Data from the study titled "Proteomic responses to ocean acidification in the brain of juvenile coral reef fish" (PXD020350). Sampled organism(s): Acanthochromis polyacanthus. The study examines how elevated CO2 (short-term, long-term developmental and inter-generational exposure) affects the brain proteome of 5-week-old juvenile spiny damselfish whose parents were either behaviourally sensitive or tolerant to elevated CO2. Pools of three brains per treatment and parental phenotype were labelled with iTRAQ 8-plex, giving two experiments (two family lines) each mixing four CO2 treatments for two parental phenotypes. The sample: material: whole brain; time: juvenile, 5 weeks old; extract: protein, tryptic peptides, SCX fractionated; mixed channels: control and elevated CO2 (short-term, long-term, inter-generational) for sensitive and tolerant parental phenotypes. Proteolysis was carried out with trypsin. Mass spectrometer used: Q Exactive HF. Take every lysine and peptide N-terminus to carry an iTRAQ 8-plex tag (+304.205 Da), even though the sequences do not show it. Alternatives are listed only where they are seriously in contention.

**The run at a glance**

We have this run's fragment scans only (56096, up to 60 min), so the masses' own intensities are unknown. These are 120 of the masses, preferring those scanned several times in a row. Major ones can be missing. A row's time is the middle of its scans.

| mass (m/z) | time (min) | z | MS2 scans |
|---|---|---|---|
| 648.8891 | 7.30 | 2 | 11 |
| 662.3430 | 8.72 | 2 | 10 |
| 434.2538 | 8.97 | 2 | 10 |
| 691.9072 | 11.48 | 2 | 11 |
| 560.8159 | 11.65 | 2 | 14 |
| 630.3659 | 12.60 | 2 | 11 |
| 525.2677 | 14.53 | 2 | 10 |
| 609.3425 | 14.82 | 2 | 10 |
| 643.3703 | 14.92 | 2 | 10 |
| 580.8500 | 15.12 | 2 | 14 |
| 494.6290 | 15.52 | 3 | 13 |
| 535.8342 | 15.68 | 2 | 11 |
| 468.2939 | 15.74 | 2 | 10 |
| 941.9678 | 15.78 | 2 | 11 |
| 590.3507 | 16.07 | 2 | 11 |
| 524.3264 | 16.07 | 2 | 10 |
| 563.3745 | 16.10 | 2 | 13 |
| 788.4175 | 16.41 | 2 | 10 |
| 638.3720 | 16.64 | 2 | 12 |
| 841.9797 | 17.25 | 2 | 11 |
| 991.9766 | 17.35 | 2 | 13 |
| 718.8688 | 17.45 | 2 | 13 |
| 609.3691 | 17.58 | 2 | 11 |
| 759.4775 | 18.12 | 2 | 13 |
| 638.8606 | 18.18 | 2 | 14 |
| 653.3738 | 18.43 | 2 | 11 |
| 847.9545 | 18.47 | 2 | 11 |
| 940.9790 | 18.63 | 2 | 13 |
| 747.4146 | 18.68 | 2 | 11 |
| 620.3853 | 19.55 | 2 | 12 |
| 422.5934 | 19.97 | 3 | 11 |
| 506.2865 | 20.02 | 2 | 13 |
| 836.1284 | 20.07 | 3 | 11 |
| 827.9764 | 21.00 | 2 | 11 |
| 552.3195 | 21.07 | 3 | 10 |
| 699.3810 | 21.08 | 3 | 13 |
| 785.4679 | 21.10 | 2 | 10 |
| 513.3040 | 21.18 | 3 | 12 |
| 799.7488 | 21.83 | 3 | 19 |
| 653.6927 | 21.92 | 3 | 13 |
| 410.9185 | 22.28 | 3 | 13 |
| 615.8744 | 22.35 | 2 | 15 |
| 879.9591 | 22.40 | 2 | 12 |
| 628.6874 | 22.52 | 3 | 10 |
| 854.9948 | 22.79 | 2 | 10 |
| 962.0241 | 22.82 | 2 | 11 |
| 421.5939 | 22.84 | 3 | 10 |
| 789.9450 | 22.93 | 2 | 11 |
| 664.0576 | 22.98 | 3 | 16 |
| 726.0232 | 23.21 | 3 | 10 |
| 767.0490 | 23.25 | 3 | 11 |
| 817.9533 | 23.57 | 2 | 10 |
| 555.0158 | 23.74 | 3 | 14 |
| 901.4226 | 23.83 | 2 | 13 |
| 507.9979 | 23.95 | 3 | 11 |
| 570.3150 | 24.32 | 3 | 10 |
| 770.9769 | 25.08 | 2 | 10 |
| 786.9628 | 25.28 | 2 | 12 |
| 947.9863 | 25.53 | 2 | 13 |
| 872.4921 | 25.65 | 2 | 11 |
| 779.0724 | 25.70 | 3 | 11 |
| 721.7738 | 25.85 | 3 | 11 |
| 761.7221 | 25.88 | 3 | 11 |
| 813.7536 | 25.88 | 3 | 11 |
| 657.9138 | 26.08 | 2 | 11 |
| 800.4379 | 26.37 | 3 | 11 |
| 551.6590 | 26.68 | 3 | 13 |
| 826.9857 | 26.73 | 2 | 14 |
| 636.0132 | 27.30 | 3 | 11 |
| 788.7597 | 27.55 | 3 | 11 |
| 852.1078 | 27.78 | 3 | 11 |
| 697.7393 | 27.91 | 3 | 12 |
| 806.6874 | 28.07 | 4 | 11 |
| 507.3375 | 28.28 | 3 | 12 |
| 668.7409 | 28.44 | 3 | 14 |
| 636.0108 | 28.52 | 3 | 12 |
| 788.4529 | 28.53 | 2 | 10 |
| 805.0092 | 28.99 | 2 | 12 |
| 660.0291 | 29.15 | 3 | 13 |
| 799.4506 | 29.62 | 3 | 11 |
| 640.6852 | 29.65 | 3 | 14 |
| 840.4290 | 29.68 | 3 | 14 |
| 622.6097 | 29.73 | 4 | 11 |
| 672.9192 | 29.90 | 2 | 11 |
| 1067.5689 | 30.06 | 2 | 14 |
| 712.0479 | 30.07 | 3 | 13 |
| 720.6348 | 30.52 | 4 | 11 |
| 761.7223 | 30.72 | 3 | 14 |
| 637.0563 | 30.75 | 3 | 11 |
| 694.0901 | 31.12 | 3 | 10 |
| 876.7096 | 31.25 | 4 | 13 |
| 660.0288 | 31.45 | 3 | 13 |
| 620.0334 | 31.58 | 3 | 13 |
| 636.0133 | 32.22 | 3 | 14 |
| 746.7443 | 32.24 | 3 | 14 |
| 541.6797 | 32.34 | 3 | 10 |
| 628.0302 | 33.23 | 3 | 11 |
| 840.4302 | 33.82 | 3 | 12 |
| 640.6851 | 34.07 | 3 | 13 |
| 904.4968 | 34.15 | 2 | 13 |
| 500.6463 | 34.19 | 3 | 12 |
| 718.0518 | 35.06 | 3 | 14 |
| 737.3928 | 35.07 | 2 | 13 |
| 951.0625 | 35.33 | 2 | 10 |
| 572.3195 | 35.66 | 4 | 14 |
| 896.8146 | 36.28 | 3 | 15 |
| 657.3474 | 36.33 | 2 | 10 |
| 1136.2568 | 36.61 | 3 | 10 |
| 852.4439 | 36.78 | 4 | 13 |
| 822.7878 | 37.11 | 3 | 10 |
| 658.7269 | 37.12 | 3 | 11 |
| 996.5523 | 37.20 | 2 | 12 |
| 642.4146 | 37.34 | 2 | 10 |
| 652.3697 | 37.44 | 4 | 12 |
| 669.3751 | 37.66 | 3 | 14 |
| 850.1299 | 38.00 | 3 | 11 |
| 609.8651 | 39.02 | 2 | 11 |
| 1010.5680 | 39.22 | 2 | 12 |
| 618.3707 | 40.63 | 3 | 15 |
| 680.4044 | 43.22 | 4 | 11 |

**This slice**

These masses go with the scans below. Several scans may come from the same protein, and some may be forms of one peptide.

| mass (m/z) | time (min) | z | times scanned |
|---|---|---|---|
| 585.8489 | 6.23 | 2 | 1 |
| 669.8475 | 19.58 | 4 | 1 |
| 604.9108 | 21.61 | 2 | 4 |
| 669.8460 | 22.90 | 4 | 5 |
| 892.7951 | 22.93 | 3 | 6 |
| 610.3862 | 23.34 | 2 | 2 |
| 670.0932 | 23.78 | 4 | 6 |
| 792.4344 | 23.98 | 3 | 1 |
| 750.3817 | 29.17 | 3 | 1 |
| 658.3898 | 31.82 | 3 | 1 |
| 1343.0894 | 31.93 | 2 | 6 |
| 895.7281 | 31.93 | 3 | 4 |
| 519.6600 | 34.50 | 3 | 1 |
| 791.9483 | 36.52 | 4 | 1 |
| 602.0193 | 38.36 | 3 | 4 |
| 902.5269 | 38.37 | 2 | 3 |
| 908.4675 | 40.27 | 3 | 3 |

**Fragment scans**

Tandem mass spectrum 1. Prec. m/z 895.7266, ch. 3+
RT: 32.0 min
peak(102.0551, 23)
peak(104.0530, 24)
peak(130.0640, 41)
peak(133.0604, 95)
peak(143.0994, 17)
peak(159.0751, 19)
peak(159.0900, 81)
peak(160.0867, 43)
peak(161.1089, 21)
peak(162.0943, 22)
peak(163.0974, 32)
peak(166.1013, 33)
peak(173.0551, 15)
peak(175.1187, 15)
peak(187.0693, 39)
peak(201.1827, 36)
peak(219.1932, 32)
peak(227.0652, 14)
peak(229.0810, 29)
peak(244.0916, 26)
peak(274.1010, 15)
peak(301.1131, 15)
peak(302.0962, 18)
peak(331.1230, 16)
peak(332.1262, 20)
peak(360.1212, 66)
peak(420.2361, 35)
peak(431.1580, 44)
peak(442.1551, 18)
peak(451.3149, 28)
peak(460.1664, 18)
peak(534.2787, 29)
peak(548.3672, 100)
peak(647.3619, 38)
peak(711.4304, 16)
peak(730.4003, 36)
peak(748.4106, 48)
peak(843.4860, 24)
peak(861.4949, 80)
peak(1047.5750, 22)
Marked peaks: 133.0604 (y1) | 420.2361 (b1) | 534.2787 (b2) | 647.3619 (b3) | 748.4106 (b4) | 861.4949 (b5) | 1047.5750 (b6) | 244.0916 (y2-H2O) | 301.1131 (y3-H2O) | 302.0962 (y3-NH3) | 730.4003 (b4-H2O) | 843.4860 (b5-H2O) | 159.0751 (TG internal) | 173.0551 (GD internal) | 187.0693 (EG internal) | 274.1010 (TGD internal) | 331.1230 (SEN internal) | 102.0551 (immonium E) | 159.0900 (immonium W)
Top candidate: DNLTLWTSENQGDEGETGDGEN, highly likely, 90%
From: Tyrosine 3-monooxygenase/tryptophan 5-monooxygenase activation protein beta (A0A3Q1EX48)

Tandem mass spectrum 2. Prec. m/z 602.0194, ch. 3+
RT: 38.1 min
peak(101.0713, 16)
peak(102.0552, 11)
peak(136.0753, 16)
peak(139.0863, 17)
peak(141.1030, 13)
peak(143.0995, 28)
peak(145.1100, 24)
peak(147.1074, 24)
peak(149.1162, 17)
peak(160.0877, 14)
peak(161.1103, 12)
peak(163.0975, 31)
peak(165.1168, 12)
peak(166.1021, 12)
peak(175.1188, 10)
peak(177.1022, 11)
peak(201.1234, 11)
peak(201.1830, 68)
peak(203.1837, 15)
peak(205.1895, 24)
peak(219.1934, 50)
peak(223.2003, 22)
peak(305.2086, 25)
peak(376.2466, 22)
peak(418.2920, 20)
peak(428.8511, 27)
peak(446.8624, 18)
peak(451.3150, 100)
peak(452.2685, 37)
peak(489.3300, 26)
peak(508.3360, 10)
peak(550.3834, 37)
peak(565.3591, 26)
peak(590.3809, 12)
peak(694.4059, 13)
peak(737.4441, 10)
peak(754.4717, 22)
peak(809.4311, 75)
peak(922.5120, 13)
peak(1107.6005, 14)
Marked peaks: 451.3150 (y1) | 550.3834 (y2) | 754.4717 (y4) | 565.3591 (b2) | 694.4059 (b3) | 809.4311 (b4) | 922.5120 (b5) | 1107.6005 (b7) | 737.4441 (y4-NH3) | 101.0713 (immonium Q) | 102.0552 (immonium E) | 305.2086 (whole tag)
Top candidate: FLEDLQGFVK, almost certain, 98%
From: Complement component 1 Q subcomponent-binding protein, mitochondrial (A0A3Q1GAY2)

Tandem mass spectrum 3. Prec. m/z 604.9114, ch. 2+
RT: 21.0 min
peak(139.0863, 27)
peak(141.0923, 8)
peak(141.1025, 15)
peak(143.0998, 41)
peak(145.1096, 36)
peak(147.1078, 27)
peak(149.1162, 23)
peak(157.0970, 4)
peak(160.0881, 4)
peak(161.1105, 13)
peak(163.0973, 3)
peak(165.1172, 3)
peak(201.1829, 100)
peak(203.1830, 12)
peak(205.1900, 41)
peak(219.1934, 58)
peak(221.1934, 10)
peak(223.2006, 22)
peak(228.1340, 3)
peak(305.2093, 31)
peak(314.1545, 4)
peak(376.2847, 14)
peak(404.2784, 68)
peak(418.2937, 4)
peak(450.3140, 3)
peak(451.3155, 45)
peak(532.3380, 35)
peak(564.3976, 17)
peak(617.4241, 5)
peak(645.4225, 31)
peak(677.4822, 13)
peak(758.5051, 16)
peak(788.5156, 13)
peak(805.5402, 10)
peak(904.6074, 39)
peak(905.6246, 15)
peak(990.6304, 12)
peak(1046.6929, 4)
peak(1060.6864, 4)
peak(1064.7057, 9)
Marked peaks: no assignments
Top candidate: no peptide assigned

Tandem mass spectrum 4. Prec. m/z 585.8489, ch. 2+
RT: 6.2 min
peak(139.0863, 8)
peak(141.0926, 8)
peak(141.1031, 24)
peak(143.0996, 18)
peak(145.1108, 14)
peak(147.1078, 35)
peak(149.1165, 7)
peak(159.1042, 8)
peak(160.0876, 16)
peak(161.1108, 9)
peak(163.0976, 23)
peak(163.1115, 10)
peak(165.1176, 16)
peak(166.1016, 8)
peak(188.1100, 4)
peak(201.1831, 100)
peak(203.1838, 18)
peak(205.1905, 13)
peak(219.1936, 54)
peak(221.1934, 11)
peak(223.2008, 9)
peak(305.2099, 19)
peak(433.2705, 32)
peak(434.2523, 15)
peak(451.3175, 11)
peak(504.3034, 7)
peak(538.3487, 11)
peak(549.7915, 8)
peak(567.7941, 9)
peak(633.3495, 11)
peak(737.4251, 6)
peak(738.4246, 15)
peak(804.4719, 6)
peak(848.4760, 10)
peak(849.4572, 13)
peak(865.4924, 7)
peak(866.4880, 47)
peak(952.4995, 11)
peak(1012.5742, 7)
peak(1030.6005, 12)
Marked peaks: no assignments
Top candidate: no peptide assigned

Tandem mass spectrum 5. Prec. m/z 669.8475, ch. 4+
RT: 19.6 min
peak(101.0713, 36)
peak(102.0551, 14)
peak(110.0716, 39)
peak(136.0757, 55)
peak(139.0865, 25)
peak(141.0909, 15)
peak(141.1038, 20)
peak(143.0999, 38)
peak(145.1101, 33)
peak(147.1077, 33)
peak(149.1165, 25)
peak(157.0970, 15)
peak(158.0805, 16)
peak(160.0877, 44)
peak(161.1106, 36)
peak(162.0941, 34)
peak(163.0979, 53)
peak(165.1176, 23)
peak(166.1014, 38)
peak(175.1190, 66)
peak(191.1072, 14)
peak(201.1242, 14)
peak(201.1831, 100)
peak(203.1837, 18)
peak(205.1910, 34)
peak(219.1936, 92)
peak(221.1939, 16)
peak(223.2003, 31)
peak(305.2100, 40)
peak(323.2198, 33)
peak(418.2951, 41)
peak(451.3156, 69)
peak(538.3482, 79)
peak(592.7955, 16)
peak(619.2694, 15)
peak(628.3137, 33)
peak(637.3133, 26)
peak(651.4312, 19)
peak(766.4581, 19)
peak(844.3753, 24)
Marked peaks: 451.3156 (y1) | 538.3482 (y2) | 651.4312 (y3) | 766.4581 (y4) | 637.3133 (b9^2) | 592.7955 (b8-H2O^2) | 628.3137 (b9-H2O^2) | 101.0713 (immonium Q) | 102.0551 (immonium E) | 110.0716 (immonium H) | 136.0757 (immonium Y) | 305.2100 (whole tag)
Top candidate: TTVDHSQEAYQQAFDISK, highly likely, 90%
From: Tyrosine 3-monooxygenase/tryptophan 5-monooxygenase activation protein beta (A0A3Q1EX48)

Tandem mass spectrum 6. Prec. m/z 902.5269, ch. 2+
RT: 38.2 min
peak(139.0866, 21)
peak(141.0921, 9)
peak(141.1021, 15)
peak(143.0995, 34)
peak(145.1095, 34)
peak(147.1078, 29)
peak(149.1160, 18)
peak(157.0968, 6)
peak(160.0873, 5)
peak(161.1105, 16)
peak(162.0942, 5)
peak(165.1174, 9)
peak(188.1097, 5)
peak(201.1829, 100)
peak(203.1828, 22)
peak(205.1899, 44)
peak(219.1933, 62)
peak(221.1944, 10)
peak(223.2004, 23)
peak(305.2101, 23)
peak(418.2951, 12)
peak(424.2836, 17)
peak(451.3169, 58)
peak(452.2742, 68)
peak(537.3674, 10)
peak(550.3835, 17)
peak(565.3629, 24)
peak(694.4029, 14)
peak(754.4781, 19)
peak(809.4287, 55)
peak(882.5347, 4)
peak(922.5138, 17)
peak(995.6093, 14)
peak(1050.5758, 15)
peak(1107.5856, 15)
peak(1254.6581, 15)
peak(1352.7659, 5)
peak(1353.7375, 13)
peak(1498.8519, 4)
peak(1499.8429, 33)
The same neutral mass as scan 2, in a different charge state and at about the same time. Recurring here: that scan's b2, b3, b4, b5, b7, y1, y2 and y4.
Marked peaks: 451.3169 (y1) | 550.3835 (y2) | 754.4781 (y4) | 882.5347 (y5) | 995.6093 (y6) | 1352.7659 (y9) | 452.2742 (b1) | 565.3629 (b2) | 694.4029 (b3) | 809.4287 (b4) | 922.5138 (b5) | 1050.5758 (b6) | 1107.5856 (b7) | 1254.6581 (b8) | 1353.7375 (b9) | 424.2836 (a1) | 537.3674 (a2) | 305.2101 (whole tag)
Top candidate: FLEDLQGFVK, almost certain, 99%
From: Complement component 1 Q subcomponent-binding protein, mitochondrial (A0A3Q1GAY2)

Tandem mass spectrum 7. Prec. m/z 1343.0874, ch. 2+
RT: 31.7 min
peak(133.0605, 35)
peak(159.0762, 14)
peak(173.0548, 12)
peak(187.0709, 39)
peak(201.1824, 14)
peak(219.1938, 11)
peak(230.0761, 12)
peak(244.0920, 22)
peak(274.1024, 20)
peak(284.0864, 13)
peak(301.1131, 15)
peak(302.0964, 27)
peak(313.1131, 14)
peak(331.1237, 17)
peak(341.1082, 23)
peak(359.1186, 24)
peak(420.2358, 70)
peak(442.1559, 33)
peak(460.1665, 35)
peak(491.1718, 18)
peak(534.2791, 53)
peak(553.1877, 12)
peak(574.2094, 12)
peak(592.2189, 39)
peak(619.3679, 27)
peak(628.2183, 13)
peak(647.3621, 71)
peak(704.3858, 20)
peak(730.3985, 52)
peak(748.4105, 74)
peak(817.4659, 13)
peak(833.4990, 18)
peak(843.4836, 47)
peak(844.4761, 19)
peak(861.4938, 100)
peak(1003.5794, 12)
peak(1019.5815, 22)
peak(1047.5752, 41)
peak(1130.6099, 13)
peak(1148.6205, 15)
Same neutral mass as scan 1, in a different charge state and at about the same time. The peaks in common include scan 1's b1, b2, b3, b4, b5, b6 and y1.
Marked peaks: 133.0605 (y1) | 491.1718 (y5) | 592.2189 (y6) | 420.2358 (b1) | 534.2791 (b2) | 647.3621 (b3) | 748.4105 (b4) | 861.4938 (b5) | 1047.5752 (b6) | 1148.6205 (b7) | 244.0920 (y2-H2O) | 301.1131 (y3-H2O) | 302.0964 (y3-NH3) | 574.2094 (y6-H2O) | 730.3985 (b4-H2O) | 843.4836 (b5-H2O) | 844.4761 (b5-NH3) | 1130.6099 (b7-H2O) | 619.3679 (a3) | 833.4990 (a5) | 1019.5815 (a6) | 159.0762 (TG internal) | 173.0548 (GD internal) | 187.0709 (EG internal) | 230.0761 (GDG internal) | 274.1024 (TGD internal) | 313.1131 (SEN-H2O internal) | 331.1237 (SEN internal) | 359.1186 (GDEG internal)
Top candidate: DNLTLWTSENQGDEGETGDGEN, highly likely, 90%
From: Tyrosine 3-monooxygenase/tryptophan 5-monooxygenase activation protein beta (A0A3Q1EX48)

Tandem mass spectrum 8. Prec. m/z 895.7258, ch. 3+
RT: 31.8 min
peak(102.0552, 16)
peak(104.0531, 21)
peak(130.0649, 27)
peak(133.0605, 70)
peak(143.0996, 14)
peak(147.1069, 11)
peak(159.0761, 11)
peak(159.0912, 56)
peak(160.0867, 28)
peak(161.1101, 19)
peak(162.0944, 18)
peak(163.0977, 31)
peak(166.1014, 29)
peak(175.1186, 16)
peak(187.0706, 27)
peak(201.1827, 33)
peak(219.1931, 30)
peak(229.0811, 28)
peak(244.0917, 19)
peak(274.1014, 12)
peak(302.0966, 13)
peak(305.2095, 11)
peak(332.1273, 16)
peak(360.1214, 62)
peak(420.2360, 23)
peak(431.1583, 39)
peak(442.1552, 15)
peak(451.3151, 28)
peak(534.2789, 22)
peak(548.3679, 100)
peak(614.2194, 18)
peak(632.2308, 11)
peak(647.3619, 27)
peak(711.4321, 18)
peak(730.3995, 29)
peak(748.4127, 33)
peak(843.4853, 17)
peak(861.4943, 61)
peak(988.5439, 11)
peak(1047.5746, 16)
Same precursor as scan 1 and at about the same time. The peaks in common include that scan's b1, b2, b3, b4, b5, b6 and y1.
Marked peaks: 133.0605 (y1) | 420.2360 (b1) | 534.2789 (b2) | 647.3619 (b3) | 748.4127 (b4) | 861.4943 (b5) | 1047.5746 (b6) | 244.0917 (y2-H2O) | 302.0966 (y3-NH3) | 730.3995 (b4-H2O) | 843.4853 (b5-H2O) | 274.1014 (TGD internal) | 102.0552 (immonium E) | 159.0912 (immonium W) | 305.2095 (whole tag)
Top candidate: DNLTLWTSENQGDEGETGDGEN, highly likely, 90%
From: Tyrosine 3-monooxygenase/tryptophan 5-monooxygenase activation protein beta (A0A3Q1EX48)

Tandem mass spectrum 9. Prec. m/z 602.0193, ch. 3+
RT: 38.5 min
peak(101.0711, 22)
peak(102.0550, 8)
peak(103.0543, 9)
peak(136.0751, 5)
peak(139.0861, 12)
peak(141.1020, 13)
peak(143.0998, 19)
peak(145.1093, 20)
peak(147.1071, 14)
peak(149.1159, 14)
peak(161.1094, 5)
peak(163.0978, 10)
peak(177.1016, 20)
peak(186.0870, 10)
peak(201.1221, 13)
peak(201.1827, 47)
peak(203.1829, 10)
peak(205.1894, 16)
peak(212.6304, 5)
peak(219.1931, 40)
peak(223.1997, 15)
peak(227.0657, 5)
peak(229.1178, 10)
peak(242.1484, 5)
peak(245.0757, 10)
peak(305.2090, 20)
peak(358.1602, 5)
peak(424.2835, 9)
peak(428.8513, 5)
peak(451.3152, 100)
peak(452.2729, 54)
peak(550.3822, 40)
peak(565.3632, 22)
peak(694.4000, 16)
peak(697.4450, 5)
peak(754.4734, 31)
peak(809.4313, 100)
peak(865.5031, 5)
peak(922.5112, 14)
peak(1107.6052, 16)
The same precursor as scan 2 and at about the same time. The peaks in common include scan 2's b2, b3, b4, b5, b7, y1, y2 and y4.
Marked peaks: 451.3152 (y1) | 550.3822 (y2) | 697.4450 (y3) | 754.4734 (y4) | 452.2729 (b1) | 565.3632 (b2) | 694.4000 (b3) | 809.4313 (b4) | 922.5112 (b5) | 1107.6052 (b7) | 865.5031 (y5-NH3) | 424.2835 (a1) | 186.0870 (QG internal) | 201.1221 (DL-CO internal) | 227.0657 (ED-H2O internal) | 229.1178 (DL internal) | 242.1484 (LQ internal) | 245.0757 (ED internal) | 358.1602 (LED internal) | 101.0711 (immonium Q) | 102.0550 (immonium E) | 305.2090 (whole tag)
Top candidate: FLEDLQGFVK, almost certain, 99%
From: Complement component 1 Q subcomponent-binding protein, mitochondrial (A0A3Q1GAY2)

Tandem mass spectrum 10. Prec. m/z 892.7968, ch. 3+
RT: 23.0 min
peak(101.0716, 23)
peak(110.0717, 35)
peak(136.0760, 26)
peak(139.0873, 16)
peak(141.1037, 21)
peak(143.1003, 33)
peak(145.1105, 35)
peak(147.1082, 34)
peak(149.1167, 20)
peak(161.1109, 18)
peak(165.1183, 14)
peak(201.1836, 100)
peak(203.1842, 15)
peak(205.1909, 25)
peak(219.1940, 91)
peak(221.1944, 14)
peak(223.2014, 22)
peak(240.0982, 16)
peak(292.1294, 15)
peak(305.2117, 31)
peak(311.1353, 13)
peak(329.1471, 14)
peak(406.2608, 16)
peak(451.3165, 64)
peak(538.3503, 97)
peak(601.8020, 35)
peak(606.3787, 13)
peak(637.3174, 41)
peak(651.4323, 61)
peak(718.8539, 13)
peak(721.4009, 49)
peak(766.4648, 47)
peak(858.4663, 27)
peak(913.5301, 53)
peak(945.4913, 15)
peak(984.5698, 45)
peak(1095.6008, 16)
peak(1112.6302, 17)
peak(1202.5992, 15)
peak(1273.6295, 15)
Same neutral mass as scan 5, at another charge, but 3 min later. Recurring here: that scan's b9^2, y1, y2, y3 and y4.
Marked peaks: 451.3165 (y1) | 538.3503 (y2) | 651.4323 (y3) | 766.4648 (y4) | 913.5301 (y5) | 984.5698 (y6) | 1112.6302 (y7) | 406.2608 (b1) | 606.3787 (b3) | 721.4009 (b4) | 858.4663 (b5) | 945.4913 (b6) | 1202.5992 (b8) | 601.8020 (b8^2) | 1273.6295 (b9) | 637.3174 (b9^2) | 718.8539 (b10^2) | 1095.6008 (y7-NH3) | 292.1294 (YQ internal) | 311.1353 (QEA-H2O internal) | 329.1471 (QEA internal) | 101.0716 (immonium Q) | 110.0717 (immonium H) | 136.0760 (immonium Y) | 305.2117 (whole tag)
Top candidate: TTVDHSQEAYQQAFDISK, almost certain, 99%
From: Tyrosine 3-monooxygenase/tryptophan 5-monooxygenase activation protein beta (A0A3Q1EX48)

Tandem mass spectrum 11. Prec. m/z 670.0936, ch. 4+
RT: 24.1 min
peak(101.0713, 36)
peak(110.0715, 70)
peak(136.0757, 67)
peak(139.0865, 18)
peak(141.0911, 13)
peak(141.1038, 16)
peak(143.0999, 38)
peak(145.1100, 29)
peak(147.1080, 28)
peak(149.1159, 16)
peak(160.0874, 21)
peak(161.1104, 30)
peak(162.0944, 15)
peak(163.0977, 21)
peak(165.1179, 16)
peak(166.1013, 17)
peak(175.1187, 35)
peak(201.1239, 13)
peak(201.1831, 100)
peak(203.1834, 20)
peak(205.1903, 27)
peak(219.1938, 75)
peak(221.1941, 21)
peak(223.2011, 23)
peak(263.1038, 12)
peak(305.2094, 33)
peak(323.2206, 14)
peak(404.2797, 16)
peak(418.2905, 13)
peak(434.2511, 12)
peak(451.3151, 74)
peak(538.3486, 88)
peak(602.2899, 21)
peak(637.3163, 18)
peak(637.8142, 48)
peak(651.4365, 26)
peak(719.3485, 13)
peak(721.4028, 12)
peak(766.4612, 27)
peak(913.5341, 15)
Against scan 10, the neutral mass is about 0.98 Da heavier. Recurring here: scan 10's b4, y1, y2, y3, y4 and y5. Shifted by that mass, divided by the ion's charge: that scan's b8^2 to 602.2899, b9^2 to 637.8142, b10^2 to 719.3485.
Marked peaks: 451.3151 (y1) | 538.3486 (y2) | 651.4365 (y3) | 766.4612 (y4) | 913.5341 (y5) | 721.4028 (b4) | 602.2899 (b8^2) | 637.8142 (b9^2) | 719.3485 (b10^2) | 101.0713 (immonium Q) | 110.0715 (immonium H) | 136.0757 (immonium Y)
Top candidate: TTVDHSQ[Deamidated]EAYQQAFDISK, highly likely, 90%
From: Tyrosine 3-monooxygenase/tryptophan 5-monooxygenase activation protein beta (A0A3Q1EX48)

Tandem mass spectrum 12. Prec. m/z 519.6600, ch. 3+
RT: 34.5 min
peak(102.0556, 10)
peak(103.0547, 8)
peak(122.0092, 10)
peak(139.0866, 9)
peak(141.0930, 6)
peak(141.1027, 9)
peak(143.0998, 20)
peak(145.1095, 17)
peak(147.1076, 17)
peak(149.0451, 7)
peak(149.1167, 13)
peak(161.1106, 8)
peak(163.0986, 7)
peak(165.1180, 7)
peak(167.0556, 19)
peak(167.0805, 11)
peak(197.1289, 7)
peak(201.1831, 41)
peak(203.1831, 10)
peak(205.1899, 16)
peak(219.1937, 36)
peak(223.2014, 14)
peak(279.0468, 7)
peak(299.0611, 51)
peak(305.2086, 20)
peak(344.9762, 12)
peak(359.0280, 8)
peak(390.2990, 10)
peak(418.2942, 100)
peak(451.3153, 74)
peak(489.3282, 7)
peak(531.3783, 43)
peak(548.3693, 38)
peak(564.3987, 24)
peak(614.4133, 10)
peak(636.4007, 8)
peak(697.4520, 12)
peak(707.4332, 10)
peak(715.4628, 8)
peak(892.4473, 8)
Marked peaks: 451.3153 (y1) | 548.3693 (y2) | 418.2942 (b1) | 531.3783 (b2) | 715.4628 (b4) | 697.4520 (b4-H2O) | 390.2990 (a1) | 305.2086 (whole tag)
Top candidate: LLPSFFPK, almost certain, 99%
From: 5-oxoprolinase, ATP-hydrolysing (A0A3Q1FS04)

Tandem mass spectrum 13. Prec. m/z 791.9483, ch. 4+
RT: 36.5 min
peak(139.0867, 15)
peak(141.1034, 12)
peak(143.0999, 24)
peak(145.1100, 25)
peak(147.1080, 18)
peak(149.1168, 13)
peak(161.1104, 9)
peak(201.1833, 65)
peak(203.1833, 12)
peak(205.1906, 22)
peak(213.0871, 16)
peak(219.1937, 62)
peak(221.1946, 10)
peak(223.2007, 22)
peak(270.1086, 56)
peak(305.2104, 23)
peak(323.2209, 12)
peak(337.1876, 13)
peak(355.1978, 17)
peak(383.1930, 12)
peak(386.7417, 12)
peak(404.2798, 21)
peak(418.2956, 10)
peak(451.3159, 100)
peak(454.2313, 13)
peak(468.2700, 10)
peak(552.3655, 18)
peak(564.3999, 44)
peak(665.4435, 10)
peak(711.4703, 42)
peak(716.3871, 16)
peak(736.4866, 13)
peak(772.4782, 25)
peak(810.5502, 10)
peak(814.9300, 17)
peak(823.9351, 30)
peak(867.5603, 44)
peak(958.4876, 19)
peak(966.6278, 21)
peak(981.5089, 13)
Marked peaks: no assignments
Top candidate: not identified

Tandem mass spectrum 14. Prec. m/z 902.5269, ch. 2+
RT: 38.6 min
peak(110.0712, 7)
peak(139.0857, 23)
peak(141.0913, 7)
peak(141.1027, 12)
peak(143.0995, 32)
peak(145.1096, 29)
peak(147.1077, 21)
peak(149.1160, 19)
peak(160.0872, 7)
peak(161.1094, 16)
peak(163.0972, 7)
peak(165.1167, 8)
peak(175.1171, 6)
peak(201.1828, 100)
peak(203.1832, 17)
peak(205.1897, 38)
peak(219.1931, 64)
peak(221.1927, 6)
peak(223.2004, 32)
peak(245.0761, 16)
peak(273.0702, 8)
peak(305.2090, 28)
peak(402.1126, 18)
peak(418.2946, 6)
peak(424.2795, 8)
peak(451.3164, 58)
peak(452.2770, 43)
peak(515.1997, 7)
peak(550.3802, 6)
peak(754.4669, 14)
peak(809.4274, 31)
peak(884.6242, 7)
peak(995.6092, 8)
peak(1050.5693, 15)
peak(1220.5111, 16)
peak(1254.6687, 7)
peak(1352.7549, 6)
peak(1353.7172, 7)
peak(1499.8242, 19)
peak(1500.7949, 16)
Same precursor as scan 6 and at about the same time. The peaks in common include scan 6's b6, b8, b9, y1, y2, y4, y6 and y9.
Marked peaks: 451.3164 (y1) | 550.3802 (y2) | 754.4669 (y4) | 995.6092 (y6) | 1352.7549 (y9) | 452.2770 (b1) | 809.4274 (b4) | 1050.5693 (b6) | 1254.6687 (b8) | 1353.7172 (b9) | 424.2795 (a1) | 305.2090 (whole tag)
Top candidate: FLEDLQGFVK, almost certain, 99%
From: Complement component 1 Q subcomponent-binding protein, mitochondrial (A0A3Q1GAY2)

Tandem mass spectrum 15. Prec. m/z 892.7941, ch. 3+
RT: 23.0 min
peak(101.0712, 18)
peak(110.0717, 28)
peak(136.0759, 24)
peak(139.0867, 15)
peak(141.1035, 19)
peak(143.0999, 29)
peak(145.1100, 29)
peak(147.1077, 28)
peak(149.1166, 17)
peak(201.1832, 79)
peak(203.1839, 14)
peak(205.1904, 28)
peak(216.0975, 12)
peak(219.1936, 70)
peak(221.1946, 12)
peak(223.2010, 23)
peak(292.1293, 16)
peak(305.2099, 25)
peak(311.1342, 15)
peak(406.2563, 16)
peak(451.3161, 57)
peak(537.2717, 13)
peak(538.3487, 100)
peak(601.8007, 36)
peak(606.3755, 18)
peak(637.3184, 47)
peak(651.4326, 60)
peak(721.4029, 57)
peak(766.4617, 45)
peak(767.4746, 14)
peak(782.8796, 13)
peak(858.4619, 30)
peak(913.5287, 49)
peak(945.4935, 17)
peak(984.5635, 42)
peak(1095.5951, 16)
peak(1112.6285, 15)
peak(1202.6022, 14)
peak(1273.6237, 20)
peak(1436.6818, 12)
The same neutral mass as scan 5, in a different charge state, but 3 min later. Shared peaks include scan 5's b9^2, y1, y2, y3 and y4.
Marked peaks: 451.3161 (y1) | 538.3487 (y2) | 651.4326 (y3) | 766.4617 (y4) | 913.5287 (y5) | 984.5635 (y6) | 1112.6285 (y7) | 406.2563 (b1) | 606.3755 (b3) | 721.4029 (b4) | 858.4619 (b5) | 945.4935 (b6) | 1202.6022 (b8) | 601.8007 (b8^2) | 1273.6237 (b9) | 637.3184 (b9^2) | 1436.6818 (b10) | 782.8796 (b11^2) | 1095.5951 (y7-NH3) | 216.0975 (SQ internal) | 292.1293 (YQ internal) | 101.0712 (immonium Q) | 110.0717 (immonium H) | 136.0759 (immonium Y) | 305.2099 (whole tag)
Top candidate: TTVDHSQEAYQQAFDISK, almost certain, 99%
From: Tyrosine 3-monooxygenase/tryptophan 5-monooxygenase activation protein beta (A0A3Q1EX48)

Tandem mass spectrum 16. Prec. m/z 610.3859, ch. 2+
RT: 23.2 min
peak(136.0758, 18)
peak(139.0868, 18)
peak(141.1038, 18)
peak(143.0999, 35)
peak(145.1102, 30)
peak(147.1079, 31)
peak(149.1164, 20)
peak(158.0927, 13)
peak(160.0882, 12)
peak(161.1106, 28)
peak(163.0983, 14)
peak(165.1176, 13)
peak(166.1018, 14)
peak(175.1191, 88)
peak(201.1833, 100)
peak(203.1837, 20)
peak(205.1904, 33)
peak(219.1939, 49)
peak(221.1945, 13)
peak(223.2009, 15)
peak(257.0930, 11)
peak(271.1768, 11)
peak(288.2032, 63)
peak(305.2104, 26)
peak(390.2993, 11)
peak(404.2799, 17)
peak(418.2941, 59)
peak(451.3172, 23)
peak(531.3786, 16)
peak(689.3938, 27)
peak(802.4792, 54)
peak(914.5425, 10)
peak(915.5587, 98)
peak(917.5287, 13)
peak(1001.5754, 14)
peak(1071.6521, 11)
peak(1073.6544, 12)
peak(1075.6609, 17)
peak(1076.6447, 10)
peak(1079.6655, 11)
Marked peaks: 175.1191 (y1) | 288.2032 (y2) | 689.3938 (y6) | 802.4792 (y7) | 418.2941 (b1) | 531.3786 (b2) | 158.0927 (y1-NH3) | 271.1768 (y2-NH3) | 390.2993 (a1) | 305.2104 (whole tag)
Top candidate: LLAQTTLR, almost certain, 99%
From: Stomatin (A0A3Q1GXB7)

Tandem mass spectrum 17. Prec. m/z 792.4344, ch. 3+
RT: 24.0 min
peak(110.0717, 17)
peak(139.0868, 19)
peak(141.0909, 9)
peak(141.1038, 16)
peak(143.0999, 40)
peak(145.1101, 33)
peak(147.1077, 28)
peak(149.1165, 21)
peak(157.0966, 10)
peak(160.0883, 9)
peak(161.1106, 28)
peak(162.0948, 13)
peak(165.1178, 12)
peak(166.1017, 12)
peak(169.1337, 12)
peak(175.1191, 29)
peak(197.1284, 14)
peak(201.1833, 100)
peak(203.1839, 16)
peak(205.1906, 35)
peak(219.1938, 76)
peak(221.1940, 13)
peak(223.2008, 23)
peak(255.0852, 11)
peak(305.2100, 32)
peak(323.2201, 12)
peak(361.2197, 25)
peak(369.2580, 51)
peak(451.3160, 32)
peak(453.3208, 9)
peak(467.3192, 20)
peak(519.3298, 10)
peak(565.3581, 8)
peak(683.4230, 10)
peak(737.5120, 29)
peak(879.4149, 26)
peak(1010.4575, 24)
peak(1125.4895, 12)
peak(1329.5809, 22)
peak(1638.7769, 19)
Marked peaks: 175.1191 (y1) | 361.2197 (y3) | 879.4149 (y9) | 1010.4575 (y10) | 1125.4895 (y11) | 1329.5809 (y13) | 1638.7769 (y16) | 737.5120 (b1) | 369.2580 (b1^2) | 467.3192 (b3^2) | 683.4230 (b7^2) | 305.2100 (whole tag)
Top candidate: KPVIGFDMGGTSTDVSR, almost certain, 99%
From: 5-oxoprolinase, ATP-hydrolysing (A0A3Q1FS04)

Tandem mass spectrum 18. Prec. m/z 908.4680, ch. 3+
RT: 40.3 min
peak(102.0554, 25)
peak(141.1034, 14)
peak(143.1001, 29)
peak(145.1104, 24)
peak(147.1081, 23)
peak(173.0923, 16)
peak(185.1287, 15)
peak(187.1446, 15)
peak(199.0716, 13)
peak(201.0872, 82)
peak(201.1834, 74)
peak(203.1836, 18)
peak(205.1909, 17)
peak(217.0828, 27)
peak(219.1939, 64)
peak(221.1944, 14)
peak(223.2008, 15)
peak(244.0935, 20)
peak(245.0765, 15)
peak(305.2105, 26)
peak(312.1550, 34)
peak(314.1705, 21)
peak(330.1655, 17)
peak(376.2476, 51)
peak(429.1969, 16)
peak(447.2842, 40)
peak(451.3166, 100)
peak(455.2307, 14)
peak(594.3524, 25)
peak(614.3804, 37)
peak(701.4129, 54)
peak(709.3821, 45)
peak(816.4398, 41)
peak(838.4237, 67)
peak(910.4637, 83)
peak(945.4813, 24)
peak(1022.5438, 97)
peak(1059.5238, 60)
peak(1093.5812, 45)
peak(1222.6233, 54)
Marked peaks: 451.3166 (y1) | 614.3804 (y2) | 701.4129 (y3) | 816.4398 (y4) | 945.4813 (y5) | 1059.5238 (y6) | 376.2476 (b1) | 447.2842 (b2) | 594.3524 (b3) | 709.3821 (b4) | 838.4237 (b5) | 1022.5438 (b7) | 1093.5812 (b8) | 1222.6233 (b9) | 173.0923 (EA-CO internal) | 185.1287 (AI internal) | 199.0716 (DT-H2O internal) | 201.0872 (EA internal) | 217.0828 (DT internal) | 244.0935 (NE internal) | 245.0765 (DE internal) | 312.1550 (LDT-H2O internal) | 314.1705 (EAI internal) | 330.1655 (LDT internal) | 429.1969 (DEAI internal) | 102.0554 (immonium E) | 305.2105 (whole tag)
Top candidate: AAFDEAIAELDTLNEDSYK, almost certain, 99%
From: Tyrosine 3-monooxygenase/tryptophan 5-monooxygenase activation protein beta (A0A3Q1EX48)

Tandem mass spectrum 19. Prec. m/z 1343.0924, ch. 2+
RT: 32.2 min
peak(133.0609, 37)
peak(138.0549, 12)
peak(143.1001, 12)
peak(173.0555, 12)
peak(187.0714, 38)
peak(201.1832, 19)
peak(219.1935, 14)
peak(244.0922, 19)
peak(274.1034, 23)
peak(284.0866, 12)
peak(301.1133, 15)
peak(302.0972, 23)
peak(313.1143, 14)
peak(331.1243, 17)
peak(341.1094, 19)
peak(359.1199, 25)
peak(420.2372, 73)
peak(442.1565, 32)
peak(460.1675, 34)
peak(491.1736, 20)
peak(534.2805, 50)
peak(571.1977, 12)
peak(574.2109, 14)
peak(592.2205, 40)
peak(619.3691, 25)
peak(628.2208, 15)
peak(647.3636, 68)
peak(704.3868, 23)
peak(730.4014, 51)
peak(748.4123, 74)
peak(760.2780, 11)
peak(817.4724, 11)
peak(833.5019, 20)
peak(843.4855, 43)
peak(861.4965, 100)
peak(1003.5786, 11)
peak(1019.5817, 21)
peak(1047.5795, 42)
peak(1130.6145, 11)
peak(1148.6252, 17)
The same precursor as scan 7 and at about the same time. Shared peaks include that scan's b3, b4, b5, b6, b7, y1, y5 and y6.
Marked peaks: 133.0609 (y1) | 491.1736 (y5) | 592.2205 (y6) | 420.2372 (b1) | 534.2805 (b2) | 647.3636 (b3) | 748.4123 (b4) | 861.4965 (b5) | 1047.5795 (b6) | 1148.6252 (b7) | 244.0922 (y2-H2O) | 301.1133 (y3-H2O) | 302.0972 (y3-NH3) | 574.2109 (y6-H2O) | 760.2780 (y8-H2O) | 730.4014 (b4-H2O) | 843.4855 (b5-H2O) | 1130.6145 (b7-H2O) | 619.3691 (a3) | 833.5019 (a5) | 1019.5817 (a6) | 173.0555 (GD internal) | 187.0714 (EG internal) | 274.1034 (TGD internal) | 313.1143 (SEN-H2O internal) | 331.1243 (SEN internal) | 359.1199 (GDEG internal)
Top candidate: DNLTLWTSENQGDEGETGDGEN, highly likely, 90%
From: Tyrosine 3-monooxygenase/tryptophan 5-monooxygenase activation protein beta (A0A3Q1EX48)

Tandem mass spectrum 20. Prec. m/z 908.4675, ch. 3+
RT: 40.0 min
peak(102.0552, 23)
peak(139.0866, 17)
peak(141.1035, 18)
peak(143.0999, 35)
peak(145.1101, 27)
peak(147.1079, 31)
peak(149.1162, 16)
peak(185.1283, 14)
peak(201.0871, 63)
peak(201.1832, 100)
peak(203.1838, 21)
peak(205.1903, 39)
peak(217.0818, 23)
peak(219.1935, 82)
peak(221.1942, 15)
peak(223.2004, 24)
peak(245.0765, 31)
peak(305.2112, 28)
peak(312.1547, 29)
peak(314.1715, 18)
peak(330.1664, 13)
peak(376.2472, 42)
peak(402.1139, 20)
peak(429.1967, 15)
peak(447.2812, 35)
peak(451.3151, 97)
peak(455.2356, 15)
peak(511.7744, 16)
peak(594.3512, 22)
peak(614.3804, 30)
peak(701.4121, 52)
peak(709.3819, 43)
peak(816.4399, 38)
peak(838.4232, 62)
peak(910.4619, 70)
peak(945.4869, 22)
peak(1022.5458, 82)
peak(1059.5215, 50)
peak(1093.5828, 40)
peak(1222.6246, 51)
Same precursor as scan 18 and at about the same time. Recurring here: that scan's b8, b9, y1, y2, y3, y4, y5 and y6.
Marked peaks: 451.3151 (y1) | 614.3804 (y2) | 701.4121 (y3) | 816.4399 (y4) | 945.4869 (y5) | 1059.5215 (y6) | 376.2472 (b1) | 447.2812 (b2) | 594.3512 (b3) | 709.3819 (b4) | 838.4232 (b5) | 1022.5458 (b7) | 1093.5828 (b8) | 1222.6246 (b9) | 185.1283 (AI internal) | 201.0871 (EA internal) | 217.0818 (DT internal) | 245.0765 (DE internal) | 312.1547 (LDT-H2O internal) | 314.1715 (EAI internal) | 330.1664 (LDT internal) | 429.1967 (DEAI internal) | 102.0552 (immonium E) | 305.2112 (whole tag)
Top candidate: AAFDEAIAELDTLNEDSYK, almost certain, 99%
From: Tyrosine 3-monooxygenase/tryptophan 5-monooxygenase activation protein beta (A0A3Q1EX48)

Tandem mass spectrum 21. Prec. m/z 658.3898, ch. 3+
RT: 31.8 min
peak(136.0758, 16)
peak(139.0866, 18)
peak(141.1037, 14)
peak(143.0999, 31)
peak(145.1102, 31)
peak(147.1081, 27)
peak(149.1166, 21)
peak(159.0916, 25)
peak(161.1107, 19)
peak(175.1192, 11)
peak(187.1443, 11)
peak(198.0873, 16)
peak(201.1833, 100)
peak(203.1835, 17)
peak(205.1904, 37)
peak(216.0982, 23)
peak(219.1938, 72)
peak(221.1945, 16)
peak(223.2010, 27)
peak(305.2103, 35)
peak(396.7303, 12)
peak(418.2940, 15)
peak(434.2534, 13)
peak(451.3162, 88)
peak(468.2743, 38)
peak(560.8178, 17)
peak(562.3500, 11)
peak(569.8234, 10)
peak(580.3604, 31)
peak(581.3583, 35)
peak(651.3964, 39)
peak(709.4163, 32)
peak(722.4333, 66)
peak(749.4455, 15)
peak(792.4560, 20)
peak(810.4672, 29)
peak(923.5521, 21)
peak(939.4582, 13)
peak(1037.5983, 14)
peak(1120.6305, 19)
Marked peaks: 451.3162 (y1) | 580.3604 (y2) | 651.3964 (y3) | 722.4333 (y4) | 468.2743 (b1) | 581.3583 (b2) | 709.4163 (b3) | 810.4672 (b4) | 923.5521 (b5) | 1037.5983 (b6) | 562.3500 (y2-H2O) | 792.4560 (b4-H2O) | 1120.6305 (b7-H2O) | 198.0873 (NT-H2O internal) | 216.0982 (NT internal) | 136.0758 (immonium Y) | 305.2103 (whole tag)
Top candidate: YLQTLNTIAAEK, almost certain, 99%
From: Stomatin (A0A3Q1GXB7)

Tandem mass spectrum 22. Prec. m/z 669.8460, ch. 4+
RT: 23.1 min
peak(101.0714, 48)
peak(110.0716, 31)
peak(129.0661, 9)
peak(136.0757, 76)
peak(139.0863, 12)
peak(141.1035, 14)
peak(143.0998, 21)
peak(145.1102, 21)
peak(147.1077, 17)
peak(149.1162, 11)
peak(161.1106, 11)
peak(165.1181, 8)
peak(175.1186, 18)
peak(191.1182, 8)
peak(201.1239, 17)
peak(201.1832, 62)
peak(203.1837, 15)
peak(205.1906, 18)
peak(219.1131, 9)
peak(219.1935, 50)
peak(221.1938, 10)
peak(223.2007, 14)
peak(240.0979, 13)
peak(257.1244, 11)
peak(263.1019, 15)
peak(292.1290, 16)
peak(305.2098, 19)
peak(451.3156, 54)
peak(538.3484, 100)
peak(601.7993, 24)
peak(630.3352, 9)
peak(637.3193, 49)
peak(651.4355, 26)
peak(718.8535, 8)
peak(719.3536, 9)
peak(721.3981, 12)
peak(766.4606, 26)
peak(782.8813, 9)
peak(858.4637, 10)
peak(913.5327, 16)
Same neutral mass as scan 15, in a different charge state and at about the same time. Recurring here: scan 15's b8^2, b9^2, b11^2, y1, y2, y3, y4 and y5.
Marked peaks: 451.3156 (y1) | 538.3484 (y2) | 651.4355 (y3) | 766.4606 (y4) | 913.5327 (y5) | 721.3981 (b4) | 858.4637 (b5) | 601.7993 (b8^2) | 637.3193 (b9^2) | 718.8535 (b10^2) | 782.8813 (b11^2) | 191.1182 (AF-CO internal) | 201.1239 (TV internal) | 219.1131 (AF internal) | 257.1244 (QQ internal) | 263.1019 (FD internal) | 292.1290 (YQ internal) | 101.0714 (immonium Q) | 110.0716 (immonium H) | 136.0757 (immonium Y) | 305.2098 (whole tag) | 719.3536 (b10^2+i)
Top candidate: TTVDHSQEAYQQAFDISK, almost certain, 99%
From: Tyrosine 3-monooxygenase/tryptophan 5-monooxygenase activation protein beta (A0A3Q1EX48)

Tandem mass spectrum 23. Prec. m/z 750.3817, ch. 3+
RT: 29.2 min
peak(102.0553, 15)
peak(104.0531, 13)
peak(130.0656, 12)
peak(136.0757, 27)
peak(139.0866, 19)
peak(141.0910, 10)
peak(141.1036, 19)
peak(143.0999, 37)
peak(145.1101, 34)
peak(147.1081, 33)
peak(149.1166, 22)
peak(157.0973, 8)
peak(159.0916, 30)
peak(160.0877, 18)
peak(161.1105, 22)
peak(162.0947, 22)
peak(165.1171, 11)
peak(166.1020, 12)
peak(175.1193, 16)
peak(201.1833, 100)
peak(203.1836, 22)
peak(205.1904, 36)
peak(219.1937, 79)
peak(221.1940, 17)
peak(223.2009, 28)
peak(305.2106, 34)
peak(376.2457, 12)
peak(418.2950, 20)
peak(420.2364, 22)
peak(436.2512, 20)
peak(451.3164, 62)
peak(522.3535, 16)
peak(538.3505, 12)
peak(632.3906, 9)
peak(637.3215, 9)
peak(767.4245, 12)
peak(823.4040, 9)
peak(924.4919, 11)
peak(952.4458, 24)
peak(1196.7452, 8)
Marked peaks: 451.3164 (y1) | 522.3535 (y2) | 924.4919 (y6) | 436.2512 (b1) | 637.3215 (b4) | 823.4040 (b5) | 952.4458 (b6) | 102.0553 (immonium E) | 104.0531 (immonium M) | 159.0916 (immonium W) | 305.2106 (whole tag)
Top candidate: MSGGWELEMN[Deamidated]GTEAK, about even, 60%; MSGGWELEMNGTEAK with an M+1 precursor, less likely, 30%
Deamidation and a 13C precursor both add about 1 Da.
From: Complement component 1 Q subcomponent-binding protein, mitochondrial (A0A3Q1GAY2)

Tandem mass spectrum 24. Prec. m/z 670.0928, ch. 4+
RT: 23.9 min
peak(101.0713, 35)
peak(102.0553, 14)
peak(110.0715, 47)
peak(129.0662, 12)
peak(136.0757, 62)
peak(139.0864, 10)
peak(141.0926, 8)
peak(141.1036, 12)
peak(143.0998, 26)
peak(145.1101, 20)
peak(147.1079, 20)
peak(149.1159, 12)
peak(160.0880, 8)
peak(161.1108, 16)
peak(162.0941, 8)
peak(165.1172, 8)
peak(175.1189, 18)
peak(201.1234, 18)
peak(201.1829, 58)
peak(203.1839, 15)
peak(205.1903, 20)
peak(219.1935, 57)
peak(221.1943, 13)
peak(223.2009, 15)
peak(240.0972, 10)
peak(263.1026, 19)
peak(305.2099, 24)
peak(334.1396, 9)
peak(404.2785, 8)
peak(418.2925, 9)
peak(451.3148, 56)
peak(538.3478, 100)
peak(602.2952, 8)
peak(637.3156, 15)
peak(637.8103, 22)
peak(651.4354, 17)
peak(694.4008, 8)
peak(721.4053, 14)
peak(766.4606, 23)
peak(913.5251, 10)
Same precursor as scan 11 and at about the same time. Recurring here: scan 11's b4, b8^2, b9^2, y1, y2, y3, y4 and y5.
Marked peaks: 451.3148 (y1) | 538.3478 (y2) | 651.4354 (y3) | 766.4606 (y4) | 913.5251 (y5) | 721.4053 (b4) | 602.2952 (b8^2) | 637.8103 (b9^2) | 201.1234 (TV internal) | 263.1026 (FD internal) | 334.1396 (AFD internal) | 101.0713 (immonium Q) | 102.0553 (immonium E) | 110.0715 (immonium H) | 136.0757 (immonium Y) | 305.2099 (whole tag)
Top candidate: TTVDHSQ[Deamidated]EAYQQAFDISK, more likely than not, 70%; TTVDHSQEAYQQ[Deamidated]AFDISK, less likely, 5%; TTVDHSQEAYQ[Deamidated]QAFDISK, less likely, 5%
These differ only in where the modification sits.
From: Tyrosine 3-monooxygenase/tryptophan 5-monooxygenase activation protein beta (A0A3Q1EX48)

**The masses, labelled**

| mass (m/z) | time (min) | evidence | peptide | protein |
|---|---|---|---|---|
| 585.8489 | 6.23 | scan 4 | not assigned | - |
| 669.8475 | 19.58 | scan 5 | TTVDHSQEAYQQAFDISK | Tyrosine 3-monooxygenase/tryptophan 5-monooxygenase activation protein beta (A0A3Q1EX48) |
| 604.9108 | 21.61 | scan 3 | not assigned | - |
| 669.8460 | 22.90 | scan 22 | TTVDHSQEAYQQAFDISK | Tyrosine 3-monooxygenase/tryptophan 5-monooxygenase activation protein beta (A0A3Q1EX48) |
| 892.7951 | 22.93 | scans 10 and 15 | TTVDHSQEAYQQAFDISK | Tyrosine 3-monooxygenase/tryptophan 5-monooxygenase activation protein beta (A0A3Q1EX48) |
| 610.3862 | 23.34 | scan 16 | LLAQTTLR | Stomatin (A0A3Q1GXB7) |
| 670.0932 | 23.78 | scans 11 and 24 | TTVDHSQ[Deamidated]EAYQQAFDISK | Tyrosine 3-monooxygenase/tryptophan 5-monooxygenase activation protein beta (A0A3Q1EX48) |
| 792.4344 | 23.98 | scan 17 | KPVIGFDMGGTSTDVSR | 5-oxoprolinase, ATP-hydrolysing (A0A3Q1FS04) |
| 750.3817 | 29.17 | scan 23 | MSGGWELEMN[Deamidated]GTEAK (uncertain) | Complement component 1 Q subcomponent-binding protein, mitochondrial (A0A3Q1GAY2) |
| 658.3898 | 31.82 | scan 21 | YLQTLNTIAAEK | Stomatin (A0A3Q1GXB7) |
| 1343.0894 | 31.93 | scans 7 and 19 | DNLTLWTSENQGDEGETGDGEN | Tyrosine 3-monooxygenase/tryptophan 5-monooxygenase activation protein beta (A0A3Q1EX48) |
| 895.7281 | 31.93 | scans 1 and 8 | DNLTLWTSENQGDEGETGDGEN | Tyrosine 3-monooxygenase/tryptophan 5-monooxygenase activation protein beta (A0A3Q1EX48) |
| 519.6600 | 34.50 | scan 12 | LLPSFFPK | 5-oxoprolinase, ATP-hydrolysing (A0A3Q1FS04) |
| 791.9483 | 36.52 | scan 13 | not assigned | - |
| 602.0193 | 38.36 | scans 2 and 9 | FLEDLQGFVK | Complement component 1 Q subcomponent-binding protein, mitochondrial (A0A3Q1GAY2) |
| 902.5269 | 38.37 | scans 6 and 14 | FLEDLQGFVK | Complement component 1 Q subcomponent-binding protein, mitochondrial (A0A3Q1GAY2) |
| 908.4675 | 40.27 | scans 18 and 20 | AAFDEAIAELDTLNEDSYK | Tyrosine 3-monooxygenase/tryptophan 5-monooxygenase activation protein beta (A0A3Q1EX48) |

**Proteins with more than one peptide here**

- Scans 1, 5, 7, 8, 10, 11, 15, 18, 19, 20, 22 and 24: 3 peptides of Tyrosine 3-monooxygenase/tryptophan 5-monooxygenase activation protein beta (A0A3Q1EX48). These scans cover residues 140-157, 194-212 and 223-244 of its 244 residues.
- Scans 2, 6, 9, 14 and 23: 2 peptides of Complement component 1 Q subcomponent-binding protein, mitochondrial (A0A3Q1GAY2). These scans cover residues 110-124 and 275-284 of its 286 residues.
- Scans 12 and 17: 2 peptides of 5-oxoprolinase, ATP-hydrolysing (A0A3Q1FS04). These scans cover residues 313-329 and 406-413 of its 1310 residues.
- Scans 16 and 21: 2 peptides of Stomatin (A0A3Q1GXB7). These scans cover residues 147-154 and 254-265 of its 284 residues.